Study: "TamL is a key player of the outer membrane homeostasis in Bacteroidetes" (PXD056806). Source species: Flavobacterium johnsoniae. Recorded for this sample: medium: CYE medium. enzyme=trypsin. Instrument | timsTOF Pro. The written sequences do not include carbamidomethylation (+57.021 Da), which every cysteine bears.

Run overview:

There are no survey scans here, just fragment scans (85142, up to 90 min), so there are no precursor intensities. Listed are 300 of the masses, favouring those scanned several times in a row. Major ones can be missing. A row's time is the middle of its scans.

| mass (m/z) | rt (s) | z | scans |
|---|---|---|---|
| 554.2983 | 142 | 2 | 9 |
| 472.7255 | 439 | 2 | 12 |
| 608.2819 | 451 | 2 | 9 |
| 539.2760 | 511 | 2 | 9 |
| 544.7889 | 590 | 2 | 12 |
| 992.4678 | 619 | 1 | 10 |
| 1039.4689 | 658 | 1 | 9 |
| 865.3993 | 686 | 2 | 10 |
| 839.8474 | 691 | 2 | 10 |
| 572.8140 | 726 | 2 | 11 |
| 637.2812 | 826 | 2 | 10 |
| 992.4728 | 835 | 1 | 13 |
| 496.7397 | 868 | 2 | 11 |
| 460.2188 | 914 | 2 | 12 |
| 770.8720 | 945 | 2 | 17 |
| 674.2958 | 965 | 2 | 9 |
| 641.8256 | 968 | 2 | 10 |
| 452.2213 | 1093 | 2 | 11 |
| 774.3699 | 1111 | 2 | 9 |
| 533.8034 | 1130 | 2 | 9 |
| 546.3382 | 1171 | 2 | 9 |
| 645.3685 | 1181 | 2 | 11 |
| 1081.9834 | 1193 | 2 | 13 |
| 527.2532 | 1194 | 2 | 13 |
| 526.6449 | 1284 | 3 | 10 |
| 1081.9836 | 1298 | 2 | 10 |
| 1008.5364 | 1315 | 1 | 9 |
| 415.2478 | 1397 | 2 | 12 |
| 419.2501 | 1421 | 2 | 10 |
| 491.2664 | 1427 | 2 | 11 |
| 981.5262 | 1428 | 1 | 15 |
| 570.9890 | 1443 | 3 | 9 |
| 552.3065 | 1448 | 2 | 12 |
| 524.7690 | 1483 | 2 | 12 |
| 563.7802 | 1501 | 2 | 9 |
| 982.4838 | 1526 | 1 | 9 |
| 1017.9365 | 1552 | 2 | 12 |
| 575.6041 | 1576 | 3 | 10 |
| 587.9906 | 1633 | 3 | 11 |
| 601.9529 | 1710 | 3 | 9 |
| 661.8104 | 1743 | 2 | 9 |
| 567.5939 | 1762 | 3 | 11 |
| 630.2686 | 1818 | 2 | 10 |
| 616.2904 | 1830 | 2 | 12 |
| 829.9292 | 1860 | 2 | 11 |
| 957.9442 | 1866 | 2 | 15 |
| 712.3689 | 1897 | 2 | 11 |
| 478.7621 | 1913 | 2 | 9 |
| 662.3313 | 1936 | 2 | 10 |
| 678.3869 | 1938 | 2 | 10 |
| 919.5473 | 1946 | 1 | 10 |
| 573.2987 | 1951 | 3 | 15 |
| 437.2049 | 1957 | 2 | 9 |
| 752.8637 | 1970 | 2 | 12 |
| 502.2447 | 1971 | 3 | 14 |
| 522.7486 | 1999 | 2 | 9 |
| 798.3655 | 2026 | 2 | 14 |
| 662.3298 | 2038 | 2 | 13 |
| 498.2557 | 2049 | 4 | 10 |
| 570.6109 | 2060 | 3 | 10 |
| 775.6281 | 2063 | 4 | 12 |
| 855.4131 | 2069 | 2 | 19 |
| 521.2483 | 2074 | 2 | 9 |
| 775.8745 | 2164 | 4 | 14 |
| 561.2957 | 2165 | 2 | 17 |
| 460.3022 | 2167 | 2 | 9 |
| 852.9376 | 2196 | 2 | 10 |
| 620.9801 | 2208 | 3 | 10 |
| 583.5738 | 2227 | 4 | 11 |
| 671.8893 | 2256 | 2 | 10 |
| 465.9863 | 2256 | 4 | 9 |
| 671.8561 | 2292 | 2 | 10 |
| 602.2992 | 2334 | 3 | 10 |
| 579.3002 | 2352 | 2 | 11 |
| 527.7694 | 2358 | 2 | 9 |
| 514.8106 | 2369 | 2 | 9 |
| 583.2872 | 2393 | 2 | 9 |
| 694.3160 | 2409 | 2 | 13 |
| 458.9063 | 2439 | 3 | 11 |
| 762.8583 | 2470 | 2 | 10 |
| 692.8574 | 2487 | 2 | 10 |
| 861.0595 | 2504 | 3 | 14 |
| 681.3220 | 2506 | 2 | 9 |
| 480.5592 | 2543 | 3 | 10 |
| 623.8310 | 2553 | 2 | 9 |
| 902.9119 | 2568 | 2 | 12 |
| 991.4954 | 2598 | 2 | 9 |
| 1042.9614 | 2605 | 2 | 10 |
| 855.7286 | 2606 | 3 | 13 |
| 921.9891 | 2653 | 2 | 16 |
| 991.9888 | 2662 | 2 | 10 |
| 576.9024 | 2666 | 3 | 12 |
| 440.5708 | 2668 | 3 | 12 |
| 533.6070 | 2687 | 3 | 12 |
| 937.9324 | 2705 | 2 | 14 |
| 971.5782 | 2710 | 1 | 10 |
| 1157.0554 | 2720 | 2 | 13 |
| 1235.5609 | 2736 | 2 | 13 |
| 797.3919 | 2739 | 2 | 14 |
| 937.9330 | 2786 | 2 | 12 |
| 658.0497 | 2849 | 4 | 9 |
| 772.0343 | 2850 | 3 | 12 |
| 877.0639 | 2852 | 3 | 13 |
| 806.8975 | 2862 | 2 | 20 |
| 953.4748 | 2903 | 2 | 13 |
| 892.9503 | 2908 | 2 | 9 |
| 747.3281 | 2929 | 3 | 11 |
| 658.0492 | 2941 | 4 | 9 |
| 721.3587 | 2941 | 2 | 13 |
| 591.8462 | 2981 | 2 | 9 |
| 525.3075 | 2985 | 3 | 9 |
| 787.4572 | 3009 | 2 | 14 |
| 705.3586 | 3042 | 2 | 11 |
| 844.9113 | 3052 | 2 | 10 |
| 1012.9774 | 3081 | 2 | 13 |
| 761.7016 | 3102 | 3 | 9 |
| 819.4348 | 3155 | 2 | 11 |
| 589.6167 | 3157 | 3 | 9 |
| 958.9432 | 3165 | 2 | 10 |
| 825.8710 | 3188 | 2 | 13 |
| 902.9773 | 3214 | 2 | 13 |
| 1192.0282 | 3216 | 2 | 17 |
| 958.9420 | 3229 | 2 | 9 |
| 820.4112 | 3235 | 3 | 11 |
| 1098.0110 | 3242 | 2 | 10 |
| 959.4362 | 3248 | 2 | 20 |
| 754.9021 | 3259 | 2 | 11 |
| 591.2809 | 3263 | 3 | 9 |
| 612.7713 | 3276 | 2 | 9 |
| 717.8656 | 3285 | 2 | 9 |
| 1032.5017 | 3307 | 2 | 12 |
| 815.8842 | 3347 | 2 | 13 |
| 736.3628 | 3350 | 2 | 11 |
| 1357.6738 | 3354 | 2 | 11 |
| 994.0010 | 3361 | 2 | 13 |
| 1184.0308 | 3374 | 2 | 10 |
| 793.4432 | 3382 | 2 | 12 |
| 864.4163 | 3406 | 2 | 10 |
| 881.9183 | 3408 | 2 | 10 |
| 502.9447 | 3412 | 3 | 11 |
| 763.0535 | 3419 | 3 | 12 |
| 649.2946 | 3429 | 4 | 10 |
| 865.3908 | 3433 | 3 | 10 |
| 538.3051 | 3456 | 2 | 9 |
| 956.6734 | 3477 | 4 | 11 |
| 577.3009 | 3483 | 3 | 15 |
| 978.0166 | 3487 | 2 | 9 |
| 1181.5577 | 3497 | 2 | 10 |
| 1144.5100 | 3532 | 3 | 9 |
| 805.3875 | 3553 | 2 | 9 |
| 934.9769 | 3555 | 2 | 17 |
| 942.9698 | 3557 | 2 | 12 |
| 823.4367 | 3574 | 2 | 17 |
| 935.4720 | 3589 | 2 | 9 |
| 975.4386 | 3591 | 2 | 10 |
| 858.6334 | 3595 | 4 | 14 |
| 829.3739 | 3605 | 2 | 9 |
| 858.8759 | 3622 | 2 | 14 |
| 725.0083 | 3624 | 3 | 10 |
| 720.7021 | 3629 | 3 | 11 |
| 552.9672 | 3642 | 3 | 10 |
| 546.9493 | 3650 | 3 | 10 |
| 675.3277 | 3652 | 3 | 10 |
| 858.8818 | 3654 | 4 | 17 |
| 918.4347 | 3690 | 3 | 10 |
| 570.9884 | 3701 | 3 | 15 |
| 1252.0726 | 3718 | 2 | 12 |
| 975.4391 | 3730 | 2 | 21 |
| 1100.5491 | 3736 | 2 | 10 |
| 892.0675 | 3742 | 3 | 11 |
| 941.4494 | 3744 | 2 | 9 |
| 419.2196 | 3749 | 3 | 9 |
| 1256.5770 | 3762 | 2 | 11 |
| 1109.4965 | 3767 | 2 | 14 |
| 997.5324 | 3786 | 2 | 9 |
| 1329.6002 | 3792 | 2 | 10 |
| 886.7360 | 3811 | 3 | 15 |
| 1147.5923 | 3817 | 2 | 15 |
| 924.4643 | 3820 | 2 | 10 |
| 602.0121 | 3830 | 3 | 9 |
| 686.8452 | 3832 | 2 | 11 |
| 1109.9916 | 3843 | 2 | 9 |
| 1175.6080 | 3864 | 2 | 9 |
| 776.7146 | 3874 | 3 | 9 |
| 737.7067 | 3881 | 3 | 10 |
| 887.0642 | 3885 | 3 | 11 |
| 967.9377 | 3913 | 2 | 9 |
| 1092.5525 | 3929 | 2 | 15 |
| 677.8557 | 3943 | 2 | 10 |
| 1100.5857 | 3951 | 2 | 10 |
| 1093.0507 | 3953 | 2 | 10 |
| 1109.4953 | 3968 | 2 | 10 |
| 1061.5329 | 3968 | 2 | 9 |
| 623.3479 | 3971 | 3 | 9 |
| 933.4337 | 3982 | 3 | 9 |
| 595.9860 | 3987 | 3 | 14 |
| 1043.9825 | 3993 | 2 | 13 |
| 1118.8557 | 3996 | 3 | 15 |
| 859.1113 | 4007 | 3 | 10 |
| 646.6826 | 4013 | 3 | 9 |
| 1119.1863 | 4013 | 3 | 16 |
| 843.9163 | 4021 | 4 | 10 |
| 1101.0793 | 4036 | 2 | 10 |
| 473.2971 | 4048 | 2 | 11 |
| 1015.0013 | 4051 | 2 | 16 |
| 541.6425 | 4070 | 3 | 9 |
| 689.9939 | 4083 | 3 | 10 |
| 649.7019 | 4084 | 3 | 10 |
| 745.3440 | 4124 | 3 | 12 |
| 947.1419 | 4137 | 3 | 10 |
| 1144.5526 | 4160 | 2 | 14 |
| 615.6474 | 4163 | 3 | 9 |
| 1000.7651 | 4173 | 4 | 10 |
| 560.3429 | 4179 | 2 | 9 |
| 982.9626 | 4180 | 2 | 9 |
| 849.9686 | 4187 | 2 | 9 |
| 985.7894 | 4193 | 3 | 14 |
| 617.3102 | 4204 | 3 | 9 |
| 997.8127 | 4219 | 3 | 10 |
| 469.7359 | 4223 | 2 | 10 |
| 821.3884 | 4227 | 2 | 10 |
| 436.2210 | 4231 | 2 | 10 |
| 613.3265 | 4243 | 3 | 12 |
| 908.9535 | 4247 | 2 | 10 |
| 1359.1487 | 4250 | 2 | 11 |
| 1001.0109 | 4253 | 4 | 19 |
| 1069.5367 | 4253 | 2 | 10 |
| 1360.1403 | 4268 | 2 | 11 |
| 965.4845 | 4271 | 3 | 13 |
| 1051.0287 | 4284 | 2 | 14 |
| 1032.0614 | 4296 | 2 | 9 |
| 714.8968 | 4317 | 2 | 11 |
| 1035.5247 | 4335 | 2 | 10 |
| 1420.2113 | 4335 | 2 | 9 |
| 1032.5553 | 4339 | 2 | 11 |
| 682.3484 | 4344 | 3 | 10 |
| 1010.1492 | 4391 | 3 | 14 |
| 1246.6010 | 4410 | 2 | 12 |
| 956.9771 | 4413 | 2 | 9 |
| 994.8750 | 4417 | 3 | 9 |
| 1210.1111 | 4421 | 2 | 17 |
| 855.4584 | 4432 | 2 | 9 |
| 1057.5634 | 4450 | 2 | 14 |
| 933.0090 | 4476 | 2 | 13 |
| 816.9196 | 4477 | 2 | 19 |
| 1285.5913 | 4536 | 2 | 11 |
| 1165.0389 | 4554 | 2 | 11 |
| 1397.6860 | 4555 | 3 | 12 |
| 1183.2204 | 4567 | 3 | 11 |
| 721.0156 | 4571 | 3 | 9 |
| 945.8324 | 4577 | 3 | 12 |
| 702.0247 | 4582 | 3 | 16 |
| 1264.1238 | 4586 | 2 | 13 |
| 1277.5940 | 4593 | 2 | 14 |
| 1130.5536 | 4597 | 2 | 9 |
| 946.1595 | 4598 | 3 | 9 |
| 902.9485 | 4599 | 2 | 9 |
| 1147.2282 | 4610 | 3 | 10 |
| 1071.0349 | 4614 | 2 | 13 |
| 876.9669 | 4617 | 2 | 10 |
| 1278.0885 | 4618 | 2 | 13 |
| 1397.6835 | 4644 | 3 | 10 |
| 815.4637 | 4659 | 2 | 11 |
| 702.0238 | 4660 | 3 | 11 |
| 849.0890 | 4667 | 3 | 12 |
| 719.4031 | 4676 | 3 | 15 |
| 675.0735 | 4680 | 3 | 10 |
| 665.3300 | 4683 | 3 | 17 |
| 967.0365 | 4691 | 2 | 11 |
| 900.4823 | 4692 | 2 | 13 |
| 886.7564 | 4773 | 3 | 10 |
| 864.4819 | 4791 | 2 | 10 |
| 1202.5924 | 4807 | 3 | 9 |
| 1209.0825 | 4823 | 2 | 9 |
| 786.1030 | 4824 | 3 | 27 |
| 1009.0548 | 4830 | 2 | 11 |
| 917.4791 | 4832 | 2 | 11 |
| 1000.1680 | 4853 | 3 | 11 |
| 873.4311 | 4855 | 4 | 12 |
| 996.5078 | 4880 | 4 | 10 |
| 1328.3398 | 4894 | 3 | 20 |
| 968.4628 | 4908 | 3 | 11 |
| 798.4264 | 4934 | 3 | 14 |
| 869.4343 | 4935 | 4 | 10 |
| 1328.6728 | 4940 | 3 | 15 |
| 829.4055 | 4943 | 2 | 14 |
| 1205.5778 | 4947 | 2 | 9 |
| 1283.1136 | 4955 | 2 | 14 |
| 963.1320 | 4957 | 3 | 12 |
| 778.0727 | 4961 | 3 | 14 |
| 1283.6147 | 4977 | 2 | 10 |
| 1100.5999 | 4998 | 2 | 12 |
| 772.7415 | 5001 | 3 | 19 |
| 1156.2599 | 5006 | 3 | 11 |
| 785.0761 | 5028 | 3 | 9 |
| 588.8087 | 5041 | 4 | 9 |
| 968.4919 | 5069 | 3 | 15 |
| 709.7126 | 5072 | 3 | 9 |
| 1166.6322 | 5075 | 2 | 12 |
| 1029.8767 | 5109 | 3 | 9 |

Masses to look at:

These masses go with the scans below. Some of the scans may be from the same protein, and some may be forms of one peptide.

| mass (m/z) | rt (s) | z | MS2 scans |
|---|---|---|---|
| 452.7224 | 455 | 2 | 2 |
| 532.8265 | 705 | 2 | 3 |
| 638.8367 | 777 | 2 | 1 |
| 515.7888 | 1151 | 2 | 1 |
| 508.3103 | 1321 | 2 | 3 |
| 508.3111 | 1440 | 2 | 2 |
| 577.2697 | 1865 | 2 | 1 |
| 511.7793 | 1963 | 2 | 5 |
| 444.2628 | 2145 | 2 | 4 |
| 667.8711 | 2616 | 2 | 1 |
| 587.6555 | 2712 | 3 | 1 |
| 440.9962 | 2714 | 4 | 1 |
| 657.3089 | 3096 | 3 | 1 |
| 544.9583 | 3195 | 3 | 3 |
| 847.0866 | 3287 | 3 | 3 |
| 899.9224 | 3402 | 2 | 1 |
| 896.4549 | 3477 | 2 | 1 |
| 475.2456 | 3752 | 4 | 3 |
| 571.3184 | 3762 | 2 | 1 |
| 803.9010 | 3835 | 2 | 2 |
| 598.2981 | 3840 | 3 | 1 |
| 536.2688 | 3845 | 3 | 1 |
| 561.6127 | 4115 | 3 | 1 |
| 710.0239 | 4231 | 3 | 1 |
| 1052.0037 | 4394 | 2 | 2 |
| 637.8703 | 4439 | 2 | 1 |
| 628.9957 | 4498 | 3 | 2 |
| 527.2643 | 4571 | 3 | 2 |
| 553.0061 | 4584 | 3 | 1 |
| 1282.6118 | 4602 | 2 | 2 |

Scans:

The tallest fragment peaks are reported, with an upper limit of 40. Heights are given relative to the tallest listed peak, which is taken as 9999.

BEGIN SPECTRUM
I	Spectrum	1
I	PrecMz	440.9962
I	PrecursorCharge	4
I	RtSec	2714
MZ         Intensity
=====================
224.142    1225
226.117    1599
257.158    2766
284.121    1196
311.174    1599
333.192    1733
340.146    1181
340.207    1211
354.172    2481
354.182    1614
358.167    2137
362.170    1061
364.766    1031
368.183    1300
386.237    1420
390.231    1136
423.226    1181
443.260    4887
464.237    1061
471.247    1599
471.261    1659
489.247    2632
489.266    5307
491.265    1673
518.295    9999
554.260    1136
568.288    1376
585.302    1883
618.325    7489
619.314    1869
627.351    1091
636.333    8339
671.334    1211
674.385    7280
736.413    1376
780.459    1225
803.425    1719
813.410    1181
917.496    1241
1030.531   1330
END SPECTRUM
Top hit: FGKGEVINLEGVGADKK
Certainty: fairly confident, 90%
Close rivals: none found
Peak labels: 390.231 is y(3) +DKK, 518.295 is y(5) +GA, 674.385 is y(7) +GV, 803.425 is y(8) +E, 333.192 is b(3) +FGK, 618.325 is b(6) +GEV, 423.226 is b(8) 2+ +IN, 443.260 is y(4)-H2O, 471.261 is b(9)-NH3 2+

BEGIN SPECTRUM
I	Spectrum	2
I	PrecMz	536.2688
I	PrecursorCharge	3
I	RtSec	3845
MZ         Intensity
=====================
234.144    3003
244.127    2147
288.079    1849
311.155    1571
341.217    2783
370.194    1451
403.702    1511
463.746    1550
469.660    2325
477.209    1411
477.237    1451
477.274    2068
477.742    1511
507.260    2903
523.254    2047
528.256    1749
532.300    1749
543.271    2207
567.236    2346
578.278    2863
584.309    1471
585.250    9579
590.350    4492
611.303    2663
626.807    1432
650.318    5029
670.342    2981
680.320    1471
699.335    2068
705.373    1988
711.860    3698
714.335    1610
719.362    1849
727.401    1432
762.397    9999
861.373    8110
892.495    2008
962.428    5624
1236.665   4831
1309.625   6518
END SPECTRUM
Top hit: SPIDGDIFGDIDKSK
Certainty: confident, 99%
Close rivals: none found
Peak labels: 234.144 is y(2) +SK, 590.350 is y(5) +IDK, 705.373 is y(6) +D, 762.397 is y(7) +G, 1309.625 is y(12), 711.860 is y(13) 2+ +I, 507.260 is y(14) 3+ +P, 585.250 is b(6), 567.236 is b(6)-H2O, 680.320 is b(7)-H2O, 611.303 is int PIDGDI

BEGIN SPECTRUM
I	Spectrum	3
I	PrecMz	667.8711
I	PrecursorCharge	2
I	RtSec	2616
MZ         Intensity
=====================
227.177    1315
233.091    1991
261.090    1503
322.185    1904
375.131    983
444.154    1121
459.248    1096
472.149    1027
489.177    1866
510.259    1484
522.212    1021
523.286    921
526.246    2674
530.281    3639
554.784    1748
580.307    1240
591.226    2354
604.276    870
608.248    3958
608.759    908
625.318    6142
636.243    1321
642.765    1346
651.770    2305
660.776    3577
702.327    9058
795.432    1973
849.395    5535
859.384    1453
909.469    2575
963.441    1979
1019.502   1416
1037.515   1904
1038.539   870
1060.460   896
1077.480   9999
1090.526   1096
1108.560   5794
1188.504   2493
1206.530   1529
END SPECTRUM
Top hit: LLAQNGIVYESK
Certainty: confident, 99%
Close rivals: none found
Peak labels: 526.246 is y(4), 625.318 is y(5) +V, 795.432 is y(7) +GI, 909.469 is y(8) +N, 1037.515 is y(9) +Q, 1108.560 is y(10) +A, 554.784 is y(10) 2+, 227.177 is b(2) +LL, 1019.502 is y(9)-H2O, 510.259 is y(9)-H2O 2+, 523.286 is b(5)-NH3, 580.307 is b(6)-NH3

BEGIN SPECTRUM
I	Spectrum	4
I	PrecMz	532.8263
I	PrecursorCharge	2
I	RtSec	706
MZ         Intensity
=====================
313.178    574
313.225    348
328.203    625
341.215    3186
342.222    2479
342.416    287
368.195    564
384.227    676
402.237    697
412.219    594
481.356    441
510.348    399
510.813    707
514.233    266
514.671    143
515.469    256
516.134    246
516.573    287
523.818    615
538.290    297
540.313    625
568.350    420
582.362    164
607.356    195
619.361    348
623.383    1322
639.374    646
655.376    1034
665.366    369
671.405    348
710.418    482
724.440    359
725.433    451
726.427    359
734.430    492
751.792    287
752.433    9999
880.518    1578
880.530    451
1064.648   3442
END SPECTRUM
Top hit: LAKPVGGTPPK
Certainty: confident, 99%
Close rivals: none found
Peak labels: 341.215 is y(3) +PPK, 655.376 is y(7), 752.433 is y(8) +P, 880.530 is y(9) +K, 313.225 is b(3) +LAK, 623.383 is b(7), 724.440 is b(8) +T, 538.290 is y(6)-H2O, 734.430 is y(8)-H2O, 402.237 is b(9)-H2O 2+, 523.818 is precursor-H2O 2+, 1064.648 is precursor, 412.219 is int PVGGT

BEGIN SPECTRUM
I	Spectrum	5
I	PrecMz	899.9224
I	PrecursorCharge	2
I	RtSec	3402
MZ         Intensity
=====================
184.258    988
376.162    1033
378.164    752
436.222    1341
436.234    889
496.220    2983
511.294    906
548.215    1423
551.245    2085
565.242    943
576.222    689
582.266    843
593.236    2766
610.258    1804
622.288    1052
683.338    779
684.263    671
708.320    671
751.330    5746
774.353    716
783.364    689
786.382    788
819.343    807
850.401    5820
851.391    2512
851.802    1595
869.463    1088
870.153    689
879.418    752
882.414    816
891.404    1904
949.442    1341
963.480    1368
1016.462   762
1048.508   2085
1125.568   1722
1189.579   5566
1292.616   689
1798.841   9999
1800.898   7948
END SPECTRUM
Top hit: AYFNNPELVEADAM[+15.9949]AK
Certainty: confident, 99%
Close rivals: none found
Peak labels: 436.222 is y(4), 551.245 is y(5) +D, 622.288 is y(6) +A, 751.330 is y(7) +E, 850.401 is y(8) +V, 963.480 is y(9) +L, 1189.579 is y(11) +PE, 496.220 is b(4), 610.258 is b(5) +N, 949.442 is b(8) +PEL, 1048.508 is b(9) +V, 774.353 is y(14)-NH3 2+, 593.236 is b(5)-NH3, 582.266 is a(5), 891.404 is precursor-NH3 2+, 1798.841 is precursor, 376.162 is int FNN

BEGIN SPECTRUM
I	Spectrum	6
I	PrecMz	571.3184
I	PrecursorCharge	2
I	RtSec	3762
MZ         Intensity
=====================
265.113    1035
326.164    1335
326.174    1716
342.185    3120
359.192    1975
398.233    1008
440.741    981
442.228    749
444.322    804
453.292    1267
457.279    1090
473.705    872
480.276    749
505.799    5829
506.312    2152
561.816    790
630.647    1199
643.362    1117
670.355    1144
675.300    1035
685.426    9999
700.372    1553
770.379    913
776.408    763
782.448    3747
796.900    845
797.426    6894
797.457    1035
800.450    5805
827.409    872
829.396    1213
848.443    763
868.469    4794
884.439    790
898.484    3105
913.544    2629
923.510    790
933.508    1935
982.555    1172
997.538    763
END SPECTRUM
Top hit: MPIDPGSIALK
Certainty: confident, 99%
Close rivals: none found
Peak labels: 444.322 is y(4), 685.426 is y(7) +PGS, 800.450 is y(8) +D, 913.544 is y(9) +I, 457.279 is y(9) 2+, 505.799 is y(10) 2+ +P, 342.185 is b(3) +MPI, 782.448 is y(8)-H2O, 326.174 is int PID

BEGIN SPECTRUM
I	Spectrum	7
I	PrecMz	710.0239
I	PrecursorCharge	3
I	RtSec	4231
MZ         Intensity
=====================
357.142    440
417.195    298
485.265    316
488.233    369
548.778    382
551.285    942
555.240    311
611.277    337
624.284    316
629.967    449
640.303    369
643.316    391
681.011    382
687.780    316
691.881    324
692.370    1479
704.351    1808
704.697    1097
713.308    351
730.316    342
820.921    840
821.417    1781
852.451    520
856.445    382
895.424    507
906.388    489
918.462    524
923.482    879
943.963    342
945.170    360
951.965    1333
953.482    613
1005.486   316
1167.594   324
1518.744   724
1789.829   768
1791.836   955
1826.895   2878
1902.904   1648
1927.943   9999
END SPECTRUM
Top hit: SLTDAEEGRFVASTIFEQK
Certainty: fairly confident, 90%
Close rivals: none found
Peak labels: 551.285 is y(4), 852.451 is y(7) +STI, 923.482 is y(8) +A, 691.881 is y(12) 2+, 820.921 is y(14) 2+ +EE, 856.445 is y(15) 2+ +A, 1826.895 is y(16) +D, 1927.943 is y(17) +T, 643.316 is y(17) 3+, 681.011 is y(18) 3+ +L, 417.195 is b(4), 488.233 is b(5) +A, 918.462 is b(17)-H2O 2+, 704.351 is precursor-NH3 3+

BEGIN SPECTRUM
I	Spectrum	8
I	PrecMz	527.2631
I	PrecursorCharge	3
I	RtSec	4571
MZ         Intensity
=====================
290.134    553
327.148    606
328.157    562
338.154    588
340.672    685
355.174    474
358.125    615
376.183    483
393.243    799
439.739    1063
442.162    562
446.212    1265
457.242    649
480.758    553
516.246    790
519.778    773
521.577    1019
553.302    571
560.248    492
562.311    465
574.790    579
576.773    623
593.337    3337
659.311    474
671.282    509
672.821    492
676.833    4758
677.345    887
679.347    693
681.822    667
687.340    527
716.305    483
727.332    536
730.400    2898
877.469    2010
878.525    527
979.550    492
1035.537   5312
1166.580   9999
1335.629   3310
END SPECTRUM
Top hit: NLWMGTFHSIFAR
Certainty: confident, 99%
Close rivals: none found
Peak labels: 593.337 is y(5), 730.400 is y(6) +H, 877.469 is y(7) +F, 1035.537 is y(9) +GT, 1166.580 is y(10) +M, 676.833 is y(11) 2+ +W, 480.758 is y(8)-H2O 2+, 574.790 is y(10)-H2O 2+, 1335.629 is y(11)-NH3, 659.311 is b(11)-NH3 2+

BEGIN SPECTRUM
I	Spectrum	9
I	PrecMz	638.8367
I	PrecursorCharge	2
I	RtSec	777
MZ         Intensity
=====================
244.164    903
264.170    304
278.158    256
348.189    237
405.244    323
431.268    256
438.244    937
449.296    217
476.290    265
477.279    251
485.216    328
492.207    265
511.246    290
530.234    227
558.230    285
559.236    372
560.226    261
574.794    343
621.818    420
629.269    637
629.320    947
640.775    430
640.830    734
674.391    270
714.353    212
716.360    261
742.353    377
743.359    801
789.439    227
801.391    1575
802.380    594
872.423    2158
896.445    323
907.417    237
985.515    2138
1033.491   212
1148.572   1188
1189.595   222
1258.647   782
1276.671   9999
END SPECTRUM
Top hit: KYLAYAEGHPK
Certainty: confident, 99%
Close rivals: none found
Peak labels: 244.164 is y(2) +PK, 438.244 is y(4) +GH, 801.391 is y(7) +YAE, 872.423 is y(8) +A, 985.515 is y(9) +L, 1148.572 is y(10) +Y, 574.794 is y(10) 2+, 405.244 is b(3) +KYL, 476.290 is b(4) +A, 896.445 is b(8), 1033.491 is b(9) +H, 264.170 is a(2), 1276.671 is precursor, 348.189 is int YLA

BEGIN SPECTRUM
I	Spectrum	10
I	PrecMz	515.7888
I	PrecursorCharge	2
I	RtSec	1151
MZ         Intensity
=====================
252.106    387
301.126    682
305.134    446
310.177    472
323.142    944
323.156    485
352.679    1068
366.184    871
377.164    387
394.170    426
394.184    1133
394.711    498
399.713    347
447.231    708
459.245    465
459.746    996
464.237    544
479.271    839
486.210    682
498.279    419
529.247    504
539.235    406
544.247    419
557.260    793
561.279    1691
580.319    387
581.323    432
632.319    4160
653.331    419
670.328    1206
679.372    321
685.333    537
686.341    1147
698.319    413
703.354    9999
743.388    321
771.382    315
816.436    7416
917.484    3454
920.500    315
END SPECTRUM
Top hit: LTIAANHYK
Certainty: confident, 99%
Close rivals: none found
Peak labels: 310.177 is y(2) +YK, 447.231 is y(3) +H, 561.279 is y(4) +N, 632.319 is y(5) +A, 703.354 is y(6) +A, 816.436 is y(7) +I, 917.484 is y(8) +T, 459.245 is y(8) 2+, 544.247 is y(4)-NH3, 394.184 is int AANH, 486.210 is int ANHY

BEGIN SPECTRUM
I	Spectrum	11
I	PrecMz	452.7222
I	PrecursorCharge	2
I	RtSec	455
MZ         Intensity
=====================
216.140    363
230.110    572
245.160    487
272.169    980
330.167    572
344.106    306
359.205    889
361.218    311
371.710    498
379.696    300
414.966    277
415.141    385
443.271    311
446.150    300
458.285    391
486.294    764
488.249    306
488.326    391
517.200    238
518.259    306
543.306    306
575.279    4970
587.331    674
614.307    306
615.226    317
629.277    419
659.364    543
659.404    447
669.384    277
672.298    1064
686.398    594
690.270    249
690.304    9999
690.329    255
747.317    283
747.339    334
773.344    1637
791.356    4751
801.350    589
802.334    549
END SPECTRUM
Top hit: LTDSEPSR
Certainty: confident, 99%
Close rivals: none found
Peak labels: 359.205 is y(3) +PSR, 488.249 is y(4) +E, 575.279 is y(5) +S, 690.304 is y(6) +D, 791.356 is y(7) +T, 330.167 is b(3) +LTD, 672.298 is y(6)-H2O, 773.344 is y(7)-H2O

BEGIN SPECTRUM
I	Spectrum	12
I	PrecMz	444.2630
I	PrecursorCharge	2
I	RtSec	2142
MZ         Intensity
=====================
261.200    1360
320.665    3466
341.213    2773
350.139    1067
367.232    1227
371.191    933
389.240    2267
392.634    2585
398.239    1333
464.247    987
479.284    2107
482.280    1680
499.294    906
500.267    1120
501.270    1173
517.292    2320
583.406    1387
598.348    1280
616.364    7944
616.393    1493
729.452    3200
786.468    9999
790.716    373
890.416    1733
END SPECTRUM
Top hit: TGLVQELK
Certainty: confident, 99%
Close rivals: none found
Peak labels: 389.240 is y(3) +ELK, 517.292 is y(4) +Q, 616.364 is y(5) +V, 729.452 is y(6) +L, 786.468 is y(7) +G, 499.294 is b(5), 500.267 is y(4)-NH3, 598.348 is y(5)-H2O, 371.191 is int QEL, 398.239 is int GLVQ

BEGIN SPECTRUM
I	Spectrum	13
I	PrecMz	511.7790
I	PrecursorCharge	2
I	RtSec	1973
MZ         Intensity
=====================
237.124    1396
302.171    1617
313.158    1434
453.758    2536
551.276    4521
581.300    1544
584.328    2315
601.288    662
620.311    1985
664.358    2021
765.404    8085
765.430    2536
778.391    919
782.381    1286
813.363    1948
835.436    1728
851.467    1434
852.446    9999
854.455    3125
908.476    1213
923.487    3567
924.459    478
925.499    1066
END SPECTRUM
Top hit: VASTIFEQK
Certainty: confident, 99%
Close rivals: none found
Peak labels: 551.276 is y(4), 664.358 is y(5) +I, 765.404 is y(6) +T

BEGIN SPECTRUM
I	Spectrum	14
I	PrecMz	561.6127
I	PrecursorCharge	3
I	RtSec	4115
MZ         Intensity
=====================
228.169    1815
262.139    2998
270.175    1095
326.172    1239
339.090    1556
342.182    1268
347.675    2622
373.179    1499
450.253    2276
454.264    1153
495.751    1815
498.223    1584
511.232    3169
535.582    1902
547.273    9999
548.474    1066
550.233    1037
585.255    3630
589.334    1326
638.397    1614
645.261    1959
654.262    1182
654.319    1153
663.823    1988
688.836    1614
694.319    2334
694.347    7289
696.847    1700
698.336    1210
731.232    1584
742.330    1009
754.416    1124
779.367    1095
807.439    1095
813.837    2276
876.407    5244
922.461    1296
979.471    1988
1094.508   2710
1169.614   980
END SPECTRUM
Top hit: YKSPIDGDIFGDIDK
Certainty: confident, 99%
Close rivals: none found
Peak labels: 262.139 is y(2) +DK, 547.273 is y(5) +GDI, 694.347 is y(6) +F, 347.675 is y(6) 2+, 807.439 is y(7) +I, 922.461 is y(8) +D, 979.471 is y(9) +G, 1094.508 is y(10) +D, 589.334 is b(5), 876.407 is b(8) +DGD, 326.172 is int PID, 498.223 is int PIDGD

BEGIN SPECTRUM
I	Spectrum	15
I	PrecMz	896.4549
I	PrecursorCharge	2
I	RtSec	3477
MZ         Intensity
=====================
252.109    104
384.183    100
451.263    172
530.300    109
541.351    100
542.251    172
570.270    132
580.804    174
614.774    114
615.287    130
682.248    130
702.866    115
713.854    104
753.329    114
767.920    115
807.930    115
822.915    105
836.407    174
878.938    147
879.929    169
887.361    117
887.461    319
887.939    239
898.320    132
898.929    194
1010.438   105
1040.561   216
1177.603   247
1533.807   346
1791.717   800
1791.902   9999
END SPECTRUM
Top hit: MQNQLHNGSFAILYR
Certainty: fairly confident, 90%
Close rivals: none found
Peak labels: 451.263 is y(3) +LYR, 1177.603 is y(10), 615.287 is b(5), 1010.438 is b(9), 614.774 is b(11) 2+ +FA, 887.939 is precursor-NH3 2+

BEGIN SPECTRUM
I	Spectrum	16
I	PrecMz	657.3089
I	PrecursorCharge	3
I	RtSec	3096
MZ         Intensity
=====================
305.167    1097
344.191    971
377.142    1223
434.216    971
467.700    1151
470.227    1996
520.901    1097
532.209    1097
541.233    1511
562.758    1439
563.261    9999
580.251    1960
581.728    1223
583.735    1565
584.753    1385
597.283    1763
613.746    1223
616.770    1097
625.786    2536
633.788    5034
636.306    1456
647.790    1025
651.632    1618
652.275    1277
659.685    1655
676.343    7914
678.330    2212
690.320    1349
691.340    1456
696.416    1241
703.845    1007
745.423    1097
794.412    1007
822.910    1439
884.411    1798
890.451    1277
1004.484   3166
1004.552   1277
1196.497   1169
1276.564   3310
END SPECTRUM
Top hit: MKNTSQEFDNVIEVCR
Certainty: fairly confident, 90%
Close rivals: none found
Peak labels: 434.216 is y(3) +VCR, 563.261 is y(4) +E, 676.343 is y(5) +I, 1004.484 is y(8) +DNV, 690.320 is b(6), 541.233 is b(9) 2+ +EFD, 647.790 is b(11) 2+ +NV, 1276.564 is b(11)-H2O, 651.632 is precursor-NH3 3+, 344.191 is int KNT, 377.142 is int FDN

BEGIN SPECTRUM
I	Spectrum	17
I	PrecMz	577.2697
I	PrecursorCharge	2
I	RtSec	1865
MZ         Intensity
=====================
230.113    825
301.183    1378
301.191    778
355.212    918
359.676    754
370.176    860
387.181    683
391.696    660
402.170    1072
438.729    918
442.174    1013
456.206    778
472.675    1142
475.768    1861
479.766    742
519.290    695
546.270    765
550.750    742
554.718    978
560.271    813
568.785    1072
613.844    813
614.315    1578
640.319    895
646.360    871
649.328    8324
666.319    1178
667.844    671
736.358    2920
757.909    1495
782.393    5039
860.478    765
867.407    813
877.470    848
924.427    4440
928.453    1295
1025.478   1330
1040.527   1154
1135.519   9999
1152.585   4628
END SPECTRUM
Top hit: QTGMSPTEFR
Certainty: confident, 99%
Close rivals: none found
Peak labels: 649.328 is y(5), 736.358 is y(6) +S, 867.407 is y(7) +M, 924.427 is y(8) +G, 1025.478 is y(9) +T, 230.113 is b(2) +QT, 359.676 is y(6)-H2O 2+

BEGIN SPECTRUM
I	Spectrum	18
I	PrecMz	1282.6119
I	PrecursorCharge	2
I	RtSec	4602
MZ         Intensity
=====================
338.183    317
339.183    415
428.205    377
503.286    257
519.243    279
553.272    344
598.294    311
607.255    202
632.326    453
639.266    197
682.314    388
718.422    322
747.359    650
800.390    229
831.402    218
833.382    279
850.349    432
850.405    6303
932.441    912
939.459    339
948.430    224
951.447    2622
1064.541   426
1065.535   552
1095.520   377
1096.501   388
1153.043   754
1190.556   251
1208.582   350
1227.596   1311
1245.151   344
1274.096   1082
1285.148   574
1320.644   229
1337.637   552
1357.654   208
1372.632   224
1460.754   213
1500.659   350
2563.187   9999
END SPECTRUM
Top hit: FIEEIDGQYLEYLTPAETNYR
Certainty: confident, 99%
Close rivals: none found
Peak labels: 338.183 is y(2) +YR, 553.272 is y(4) +TN, 682.314 is y(5) +E, 850.405 is y(7) +PA, 951.447 is y(8) +T, 1064.541 is y(9) +L, 1227.596 is y(10) +Y, 519.243 is b(4), 632.326 is b(5) +I, 747.359 is b(6) +D, 932.441 is b(8) +GQ, 1095.520 is b(9) +Y, 1208.582 is b(10) +L, 1337.637 is b(11) +E, 833.382 is y(7)-NH3, 1190.556 is b(10)-H2O, 1274.096 is precursor-NH3 2+

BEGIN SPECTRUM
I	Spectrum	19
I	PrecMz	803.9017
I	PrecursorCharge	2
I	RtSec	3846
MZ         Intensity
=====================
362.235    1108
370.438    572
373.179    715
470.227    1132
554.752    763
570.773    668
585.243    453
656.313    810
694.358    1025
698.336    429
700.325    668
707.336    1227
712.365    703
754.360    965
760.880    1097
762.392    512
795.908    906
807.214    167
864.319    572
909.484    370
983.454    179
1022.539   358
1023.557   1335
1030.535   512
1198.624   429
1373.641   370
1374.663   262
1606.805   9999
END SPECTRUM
Top hit: SPIDGDIFGDIDKSK
Certainty: fairly confident, 90%
Close rivals: none found
Peak labels: 362.235 is y(3) +KSK, 762.392 is y(7), 1022.539 is y(9) +IF, 470.227 is b(5), 585.243 is b(6) +D, 698.336 is b(7) +I, 1373.641 is b(13), 373.179 is y(7)-NH3 2+

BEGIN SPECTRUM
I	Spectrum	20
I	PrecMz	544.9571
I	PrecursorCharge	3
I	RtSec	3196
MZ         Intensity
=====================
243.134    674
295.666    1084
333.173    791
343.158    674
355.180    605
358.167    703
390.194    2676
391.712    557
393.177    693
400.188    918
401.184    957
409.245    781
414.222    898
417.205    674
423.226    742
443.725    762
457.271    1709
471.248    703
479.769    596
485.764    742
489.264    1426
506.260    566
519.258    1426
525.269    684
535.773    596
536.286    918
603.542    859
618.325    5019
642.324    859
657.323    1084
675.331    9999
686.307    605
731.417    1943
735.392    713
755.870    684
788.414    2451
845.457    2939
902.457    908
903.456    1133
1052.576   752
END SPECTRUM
Relative to scan 1, this peptide measures about 128.11 Da lighter. Recurring here: that scan's b(6) and b(8) 2+. Shifted by that mass: that scan's y(5) to 390.194 (y(4) here), y(8) to 675.331 (y(7) here).
Top hit: FGKGEVINLEGVGADK
Certainty: confident, 99%
Close rivals: none found
Peak labels: 333.173 is y(3) +ADK, 390.194 is y(4) +G, 489.264 is y(5) +V, 675.331 is y(7) +EG, 788.414 is y(8) +L, 902.457 is y(9) +N, 519.258 is b(5), 618.325 is b(6) +V, 731.417 is b(7) +I, 845.457 is b(8) +N, 423.226 is b(8) 2+, 479.769 is b(9) 2+ +L, 471.248 is y(5)-H2O, 657.323 is y(7)-H2O, 414.222 is b(8)-H2O 2+, 535.773 is b(10)-NH3 2+, 642.324 is b(13)-NH3 2+, 243.134 is int LE

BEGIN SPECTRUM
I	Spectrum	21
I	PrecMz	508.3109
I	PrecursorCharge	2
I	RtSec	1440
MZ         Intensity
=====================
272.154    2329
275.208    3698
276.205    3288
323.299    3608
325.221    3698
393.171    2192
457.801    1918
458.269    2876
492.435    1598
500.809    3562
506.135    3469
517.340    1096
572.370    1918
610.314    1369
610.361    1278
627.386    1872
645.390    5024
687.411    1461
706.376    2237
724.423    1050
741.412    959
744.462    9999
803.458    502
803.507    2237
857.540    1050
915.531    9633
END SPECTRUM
Compared with scan 12, the neutral mass is about 128.10 Da heavier. Moved by the same mass: that scan's y(3) to 517.340 (y(4) here), y(4) to 645.390 (y(5) here), y(5) to 744.462 (y(6) here), y(6) to 857.540 (y(7) here).
Top hit: TGLVQELKK
Certainty: confident, 99%
Close rivals: none found
Peak labels: 275.208 is y(2) +KK, 517.340 is y(4) +EL, 645.390 is y(5) +Q, 744.462 is y(6) +V, 857.540 is y(7) +L, 741.412 is b(7), 627.386 is y(5)-H2O, 610.314 is b(6)-H2O

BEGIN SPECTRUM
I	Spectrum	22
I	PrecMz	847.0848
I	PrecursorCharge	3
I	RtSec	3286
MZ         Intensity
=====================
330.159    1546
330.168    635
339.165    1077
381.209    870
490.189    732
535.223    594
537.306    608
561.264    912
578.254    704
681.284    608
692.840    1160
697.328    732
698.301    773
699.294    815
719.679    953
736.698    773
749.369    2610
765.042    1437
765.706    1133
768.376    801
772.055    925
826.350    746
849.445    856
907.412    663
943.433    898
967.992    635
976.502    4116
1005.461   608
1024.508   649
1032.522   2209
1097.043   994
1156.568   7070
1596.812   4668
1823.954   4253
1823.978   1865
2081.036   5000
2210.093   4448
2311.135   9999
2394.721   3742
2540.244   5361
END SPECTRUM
Top hit: EVTEEQQVVIDEKDSTTAGVFSK
Certainty: fairly confident, 90%
Close rivals: none found
Peak labels: 381.209 is y(3) +FSK, 537.306 is y(5) +GV, 692.840 is y(13) 2+, 749.369 is y(14) 2+ +I, 1596.812 is y(15) +V, 1823.954 is y(17) +QV, 976.502 is y(18) 2+ +Q, 2081.036 is y(19) +E, 2210.093 is y(20) +E, 2311.135 is y(21) +T, 330.168 is b(3) +EVT, 943.433 is b(8), 967.992 is y(18)-NH3 2+, 1032.522 is y(19)-NH3 2+, 1097.043 is y(20)-NH3 2+, 698.301 is b(6)-H2O, 699.294 is b(6)-NH3, 826.350 is b(7)-H2O, 1024.508 is b(9)-H2O, 907.412 is b(16)-NH3 2+

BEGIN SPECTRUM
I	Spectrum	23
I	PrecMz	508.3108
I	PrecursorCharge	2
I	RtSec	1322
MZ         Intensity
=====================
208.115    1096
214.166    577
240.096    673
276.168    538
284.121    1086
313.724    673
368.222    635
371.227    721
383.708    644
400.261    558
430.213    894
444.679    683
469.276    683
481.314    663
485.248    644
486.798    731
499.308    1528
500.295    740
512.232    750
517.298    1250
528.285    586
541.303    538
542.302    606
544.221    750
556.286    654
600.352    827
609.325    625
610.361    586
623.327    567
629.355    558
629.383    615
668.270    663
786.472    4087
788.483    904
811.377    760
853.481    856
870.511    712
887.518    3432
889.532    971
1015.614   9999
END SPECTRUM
Top hit: KTGLVQELK
Certainty: confident, 99%
Close rivals: none found
Peak labels: 517.298 is y(4), 786.472 is y(7) +GLV, 887.518 is y(8) +T, 400.261 is b(4), 371.227 is y(3)-H2O, 481.314 is b(5)-H2O, 610.361 is b(6)-NH3, 499.308 is precursor-H2O 2+, 1015.614 is precursor

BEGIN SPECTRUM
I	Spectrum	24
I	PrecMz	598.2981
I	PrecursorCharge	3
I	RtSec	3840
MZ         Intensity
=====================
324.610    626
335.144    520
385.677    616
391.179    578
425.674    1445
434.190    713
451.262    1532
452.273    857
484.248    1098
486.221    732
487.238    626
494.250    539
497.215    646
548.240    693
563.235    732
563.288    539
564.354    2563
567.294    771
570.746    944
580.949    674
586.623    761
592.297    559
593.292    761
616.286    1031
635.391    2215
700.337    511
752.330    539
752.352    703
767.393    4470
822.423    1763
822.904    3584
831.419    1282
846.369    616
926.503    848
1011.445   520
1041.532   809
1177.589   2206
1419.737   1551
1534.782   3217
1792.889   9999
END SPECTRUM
Top hit: MQNQLHN[+0.9840]GSFAILYR
Certainty: confident, 99%
Close rivals: none found
Peak labels: 451.262 is y(3) +LYR, 564.354 is y(4) +I, 635.391 is y(5) +A, 926.503 is y(8) +GSF, 1041.532 is y(9) +N[+0.9840], 1419.737 is y(12) +QLH, 767.393 is y(13) 2+ +N, 831.419 is y(14) 2+ +Q, 752.352 is b(6), 434.190 is b(7) 2+ +N[+0.9840], 1011.445 is b(9) +GS, 822.423 is y(14)-H2O 2+, 822.904 is y(14)-NH3 2+, 425.674 is b(7)-NH3 2+, 497.215 is b(9)-H2O 2+, 570.746 is b(10)-H2O 2+, 592.297 is precursor-H2O 3+, 484.248 is int QNQL

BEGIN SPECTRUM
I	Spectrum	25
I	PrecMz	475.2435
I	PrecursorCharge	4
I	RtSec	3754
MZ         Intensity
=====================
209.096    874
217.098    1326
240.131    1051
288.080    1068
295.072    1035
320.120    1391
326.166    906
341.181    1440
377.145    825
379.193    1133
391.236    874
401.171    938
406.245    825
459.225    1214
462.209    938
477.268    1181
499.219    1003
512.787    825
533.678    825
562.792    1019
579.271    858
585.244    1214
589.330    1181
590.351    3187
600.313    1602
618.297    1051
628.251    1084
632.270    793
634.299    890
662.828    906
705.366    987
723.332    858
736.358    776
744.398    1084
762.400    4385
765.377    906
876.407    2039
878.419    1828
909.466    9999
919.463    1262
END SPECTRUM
Relative to scan 14, the neutral mass is about 215.13 Da heavier. The peaks in common include that scan's b(5) and b(8). Moved by the same mass: that scan's y(2) to 477.268 (y(4) here), y(5) to 762.400 (y(7) here), y(6) to 909.466 (y(8) here).
Top hit: YKSPIDGDIFGDIDKSK
Certainty: confident, 99%
Close rivals: none found
Peak labels: 477.268 is y(4), 590.351 is y(5) +I, 705.366 is y(6) +D, 762.400 is y(7) +G, 909.466 is y(8) +F, 379.193 is b(3) +YKS, 589.330 is b(5) +PI, 876.407 is b(8) +DGD, 744.398 is y(7)-H2O, 459.225 is b(4)-NH3, 288.080 is int DGD, 320.120 is int FGD

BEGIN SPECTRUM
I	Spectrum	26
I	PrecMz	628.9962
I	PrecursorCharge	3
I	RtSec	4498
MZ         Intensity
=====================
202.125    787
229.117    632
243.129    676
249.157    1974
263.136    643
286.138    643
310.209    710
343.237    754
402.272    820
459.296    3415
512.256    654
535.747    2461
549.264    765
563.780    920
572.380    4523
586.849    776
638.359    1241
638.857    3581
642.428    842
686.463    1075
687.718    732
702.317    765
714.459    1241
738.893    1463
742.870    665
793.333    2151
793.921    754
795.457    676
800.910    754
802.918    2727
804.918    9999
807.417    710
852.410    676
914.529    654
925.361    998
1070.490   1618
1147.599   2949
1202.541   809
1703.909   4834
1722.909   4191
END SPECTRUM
Top hit: YLGEFKSEDMILGALAK
Certainty: fairly confident, 90%
Close rivals: none found
Peak labels: 402.272 is y(4), 459.296 is y(5) +G, 572.380 is y(6) +L, 343.237 is y(7) 2+ +I, 1147.599 is y(11), 638.359 is y(12) 2+ +K, 804.918 is y(15) 2+ +GEF, 1703.909 is y(16)-H2O, 807.417 is b(7)-H2O, 249.157 is a(2)

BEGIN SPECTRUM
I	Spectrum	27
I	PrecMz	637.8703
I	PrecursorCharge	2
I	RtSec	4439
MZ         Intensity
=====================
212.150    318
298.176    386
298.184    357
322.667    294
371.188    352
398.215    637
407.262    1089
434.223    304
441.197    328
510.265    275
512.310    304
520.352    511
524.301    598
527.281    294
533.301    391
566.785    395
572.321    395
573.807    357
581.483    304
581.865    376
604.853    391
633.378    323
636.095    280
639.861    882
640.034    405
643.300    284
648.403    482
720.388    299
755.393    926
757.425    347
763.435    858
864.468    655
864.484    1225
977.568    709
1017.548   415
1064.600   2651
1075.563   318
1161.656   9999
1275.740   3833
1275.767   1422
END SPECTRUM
Top hit: LPSLTDQIFIK
Certainty: confident, 99%
Close rivals: none found
Peak labels: 407.262 is y(3) +FIK, 520.352 is y(4) +I, 648.403 is y(5) +Q, 763.435 is y(6) +D, 864.484 is y(7) +T, 977.568 is y(8) +L, 1064.600 is y(9) +S, 1161.656 is y(10) +P, 298.176 is b(3) +LPS, 512.310 is b(5) +LT, 755.393 is b(7) +DQ, 572.321 is y(10)-H2O 2+

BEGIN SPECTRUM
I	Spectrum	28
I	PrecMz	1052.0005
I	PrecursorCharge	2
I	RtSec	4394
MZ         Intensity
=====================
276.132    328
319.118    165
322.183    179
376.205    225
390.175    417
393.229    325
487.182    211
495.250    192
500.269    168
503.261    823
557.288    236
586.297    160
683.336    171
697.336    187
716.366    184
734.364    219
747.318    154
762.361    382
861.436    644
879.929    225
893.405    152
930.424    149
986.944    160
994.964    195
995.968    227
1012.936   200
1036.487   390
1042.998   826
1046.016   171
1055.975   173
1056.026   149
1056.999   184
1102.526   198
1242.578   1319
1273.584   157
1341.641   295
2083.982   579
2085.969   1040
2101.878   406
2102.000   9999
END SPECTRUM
Top hit: FQNICVVGDDAQSIYAFR
Certainty: fairly confident, 90%
Close rivals: none found
Peak labels: 322.183 is y(2) +FR, 393.229 is y(3) +A, 1242.578 is y(11), 1341.641 is y(12) +V, 276.132 is b(2) +FQ, 390.175 is b(3) +N, 503.261 is b(4) +I, 762.361 is b(6) +CV, 861.436 is b(7) +V, 376.205 is y(3)-NH3, 734.364 is a(6), 1042.998 is precursor-H2O 2+

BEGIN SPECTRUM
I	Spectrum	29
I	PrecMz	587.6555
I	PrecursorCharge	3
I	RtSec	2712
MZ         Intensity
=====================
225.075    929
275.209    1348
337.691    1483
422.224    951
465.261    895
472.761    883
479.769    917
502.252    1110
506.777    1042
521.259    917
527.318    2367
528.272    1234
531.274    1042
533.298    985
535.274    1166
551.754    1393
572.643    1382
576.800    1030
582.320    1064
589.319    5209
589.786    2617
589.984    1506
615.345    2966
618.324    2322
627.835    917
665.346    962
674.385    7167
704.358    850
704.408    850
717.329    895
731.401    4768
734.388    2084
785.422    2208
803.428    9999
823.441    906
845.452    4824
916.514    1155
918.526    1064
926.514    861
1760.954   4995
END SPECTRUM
Same neutral mass as scan 1, at another charge and at about the same time. The peaks in common include scan 1's b(6), y(7) and y(8).
Top hit: FGKGEVINLEGVGADKK
Certainty: fairly confident, 90%
Close rivals: none found
Peak labels: 275.209 is y(2) +KK, 674.385 is y(7), 337.691 is y(7) 2+, 803.428 is y(8) +E, 916.514 is y(9) +L, 618.324 is b(6), 731.401 is b(7) +I, 845.452 is b(8) +N, 479.769 is b(9) 2+ +L, 785.422 is y(8)-H2O, 506.777 is y(10)-H2O 2+, 1760.954 is precursor

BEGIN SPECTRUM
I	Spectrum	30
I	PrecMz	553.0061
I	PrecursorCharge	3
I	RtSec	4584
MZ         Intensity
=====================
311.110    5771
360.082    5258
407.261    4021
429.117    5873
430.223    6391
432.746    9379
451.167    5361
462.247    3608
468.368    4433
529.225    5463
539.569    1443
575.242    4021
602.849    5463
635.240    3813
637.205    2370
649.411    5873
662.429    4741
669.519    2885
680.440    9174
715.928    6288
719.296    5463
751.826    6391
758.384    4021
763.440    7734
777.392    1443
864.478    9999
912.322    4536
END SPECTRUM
Against scan 27, this peptide measures about 382.27 Da heavier. Recurring here: that scan's y(3), y(6) and y(7). Shifted by that mass: scan 27's b(3) to 680.440 (b(6) here).
Top hit: ILRLPSLTDQIFIK
Certainty: fairly confident, 90%
Close rivals: none found
Peak labels: 407.261 is y(3) +FIK, 763.440 is y(6) +DQI, 864.478 is y(7) +T, 432.746 is y(7) 2+, 715.928 is y(12) 2+, 680.440 is b(6), 662.429 is b(6)-H2O

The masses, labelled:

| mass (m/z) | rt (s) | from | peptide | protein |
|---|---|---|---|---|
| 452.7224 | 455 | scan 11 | LTDSEPSR | DNA 3'-5' helicase (A5FFS5) |
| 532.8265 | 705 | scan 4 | LAKPVGGTPPK | DNA 3'-5' helicase (A5FFS5) |
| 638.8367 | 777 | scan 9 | KYLAYAEGHPK | DUF4369 domain-containing protein (A0A1M5QN41) |
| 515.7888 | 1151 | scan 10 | LTIAANHYK | DNA 3'-5' helicase (A5FFS5) |
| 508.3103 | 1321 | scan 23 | KTGLVQELK | DNA 3'-5' helicase (A5FFS5) |
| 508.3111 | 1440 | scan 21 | TGLVQELKK | DNA 3'-5' helicase (A5FFS5) |
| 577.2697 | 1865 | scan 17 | QTGMSPTEFR | Transcriptional regulator, AraC family (A5FJ56) |
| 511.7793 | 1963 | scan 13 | VASTIFEQK | DNA 3'-5' helicase (A5FFS5) |
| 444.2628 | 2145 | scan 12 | TGLVQELK | DNA 3'-5' helicase (A5FFS5) |
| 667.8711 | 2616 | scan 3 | LLAQNGIVYESK | DNA polymerase III subunit delta (A5FFT7) |
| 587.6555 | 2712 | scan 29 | FGKGEVINLEGVGADKK | DNA 3'-5' helicase (A5FFS5) |
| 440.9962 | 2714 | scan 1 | FGKGEVINLEGVGADKK | DNA 3'-5' helicase (A5FFS5) |
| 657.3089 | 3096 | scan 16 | MKNTSQEFDNVIEVCR | Nucleotide modification associated domain-containing protein (A0A1M5M7V0) |
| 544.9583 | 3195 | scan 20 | FGKGEVINLEGVGADK | DNA 3'-5' helicase (A5FFS5) |
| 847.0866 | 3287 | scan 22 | EVTEEQQVVIDEKDSTTAGVFSK | Tetratricopeptide TPR_2 repeat protein (A5FNH4) |
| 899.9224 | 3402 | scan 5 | AYFNNPELVEADAM[+15.9949]AK | DNA 3'-5' helicase (A5FFS5) |
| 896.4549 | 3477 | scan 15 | MQNQLHNGSFAILYR | DNA 3'-5' helicase (A5FFS5) |
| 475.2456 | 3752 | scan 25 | YKSPIDGDIFGDIDKSK | DNA 3'-5' helicase (A5FFS5) |
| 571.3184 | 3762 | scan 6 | MPIDPGSIALK | DUF3754 domain-containing protein (A0A1M5FRW7) |
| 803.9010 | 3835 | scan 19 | SPIDGDIFGDIDKSK | DNA 3'-5' helicase (A5FFS5) |
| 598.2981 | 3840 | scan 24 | MQNQLHN[+0.9840]GSFAILYR | DNA 3'-5' helicase (A5FFS5) |
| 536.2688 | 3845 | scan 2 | SPIDGDIFGDIDKSK | DNA 3'-5' helicase (A5FFS5) |
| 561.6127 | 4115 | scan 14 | YKSPIDGDIFGDIDK | DNA 3'-5' helicase (A5FFS5) |
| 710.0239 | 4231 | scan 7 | SLTDAEEGRFVASTIFEQK | DNA 3'-5' helicase (A5FFS5) |
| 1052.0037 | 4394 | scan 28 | FQNICVVGDDAQSIYAFR | DNA 3'-5' helicase (A5FFS5) |
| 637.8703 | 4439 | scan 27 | LPSLTDQIFIK | Nucleotide modification associated domain-containing protein (A0A1M5M7V0) |
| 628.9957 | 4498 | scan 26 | YLGEFKSEDMILGALAK | Tetratricopeptide TPR_2 repeat protein (A5FNH4) |
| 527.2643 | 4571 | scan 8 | NLWMGTFHSIFAR | DNA 3'-5' helicase (A5FFS5) |
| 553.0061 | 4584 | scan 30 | ILRLPSLTDQIFIK | Nucleotide modification associated domain-containing protein (A0A1M5M7V0) |
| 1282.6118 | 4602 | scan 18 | FIEEIDGQYLEYLTPAETNYR | DNA 3'-5' helicase (A5FFS5) |

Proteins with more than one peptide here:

- Scans 1, 2, 4, 5, 7, 8, 10, 11, 12, 13, 14, 15, 18, 19, 20, 21, 23, 24, 25, 28 and 29: 18 peptides of DNA 3'-5' helicase (Fjoh_2924, A5FFS5). These scans cover residues 82-94, 156-171, 245-262, 328-361, 432-440, 494-503, 633-678, 681-691 and 738-754 of its 778 residues.
- Scans 16, 27 and 30: 3 peptides of Nucleotide modification associated domain-containing protein (SAMN05444388_10478, A0A1M5M7V0). These scans cover residues 1-16 and 32-45 of its 180 residues.
- Scans 22 and 26: 2 peptides of Tetratricopeptide TPR_2 repeat protein (Fjoh_0213, A5FNH4). These scans cover residues 19-41 and 162-178 of its 259 residues.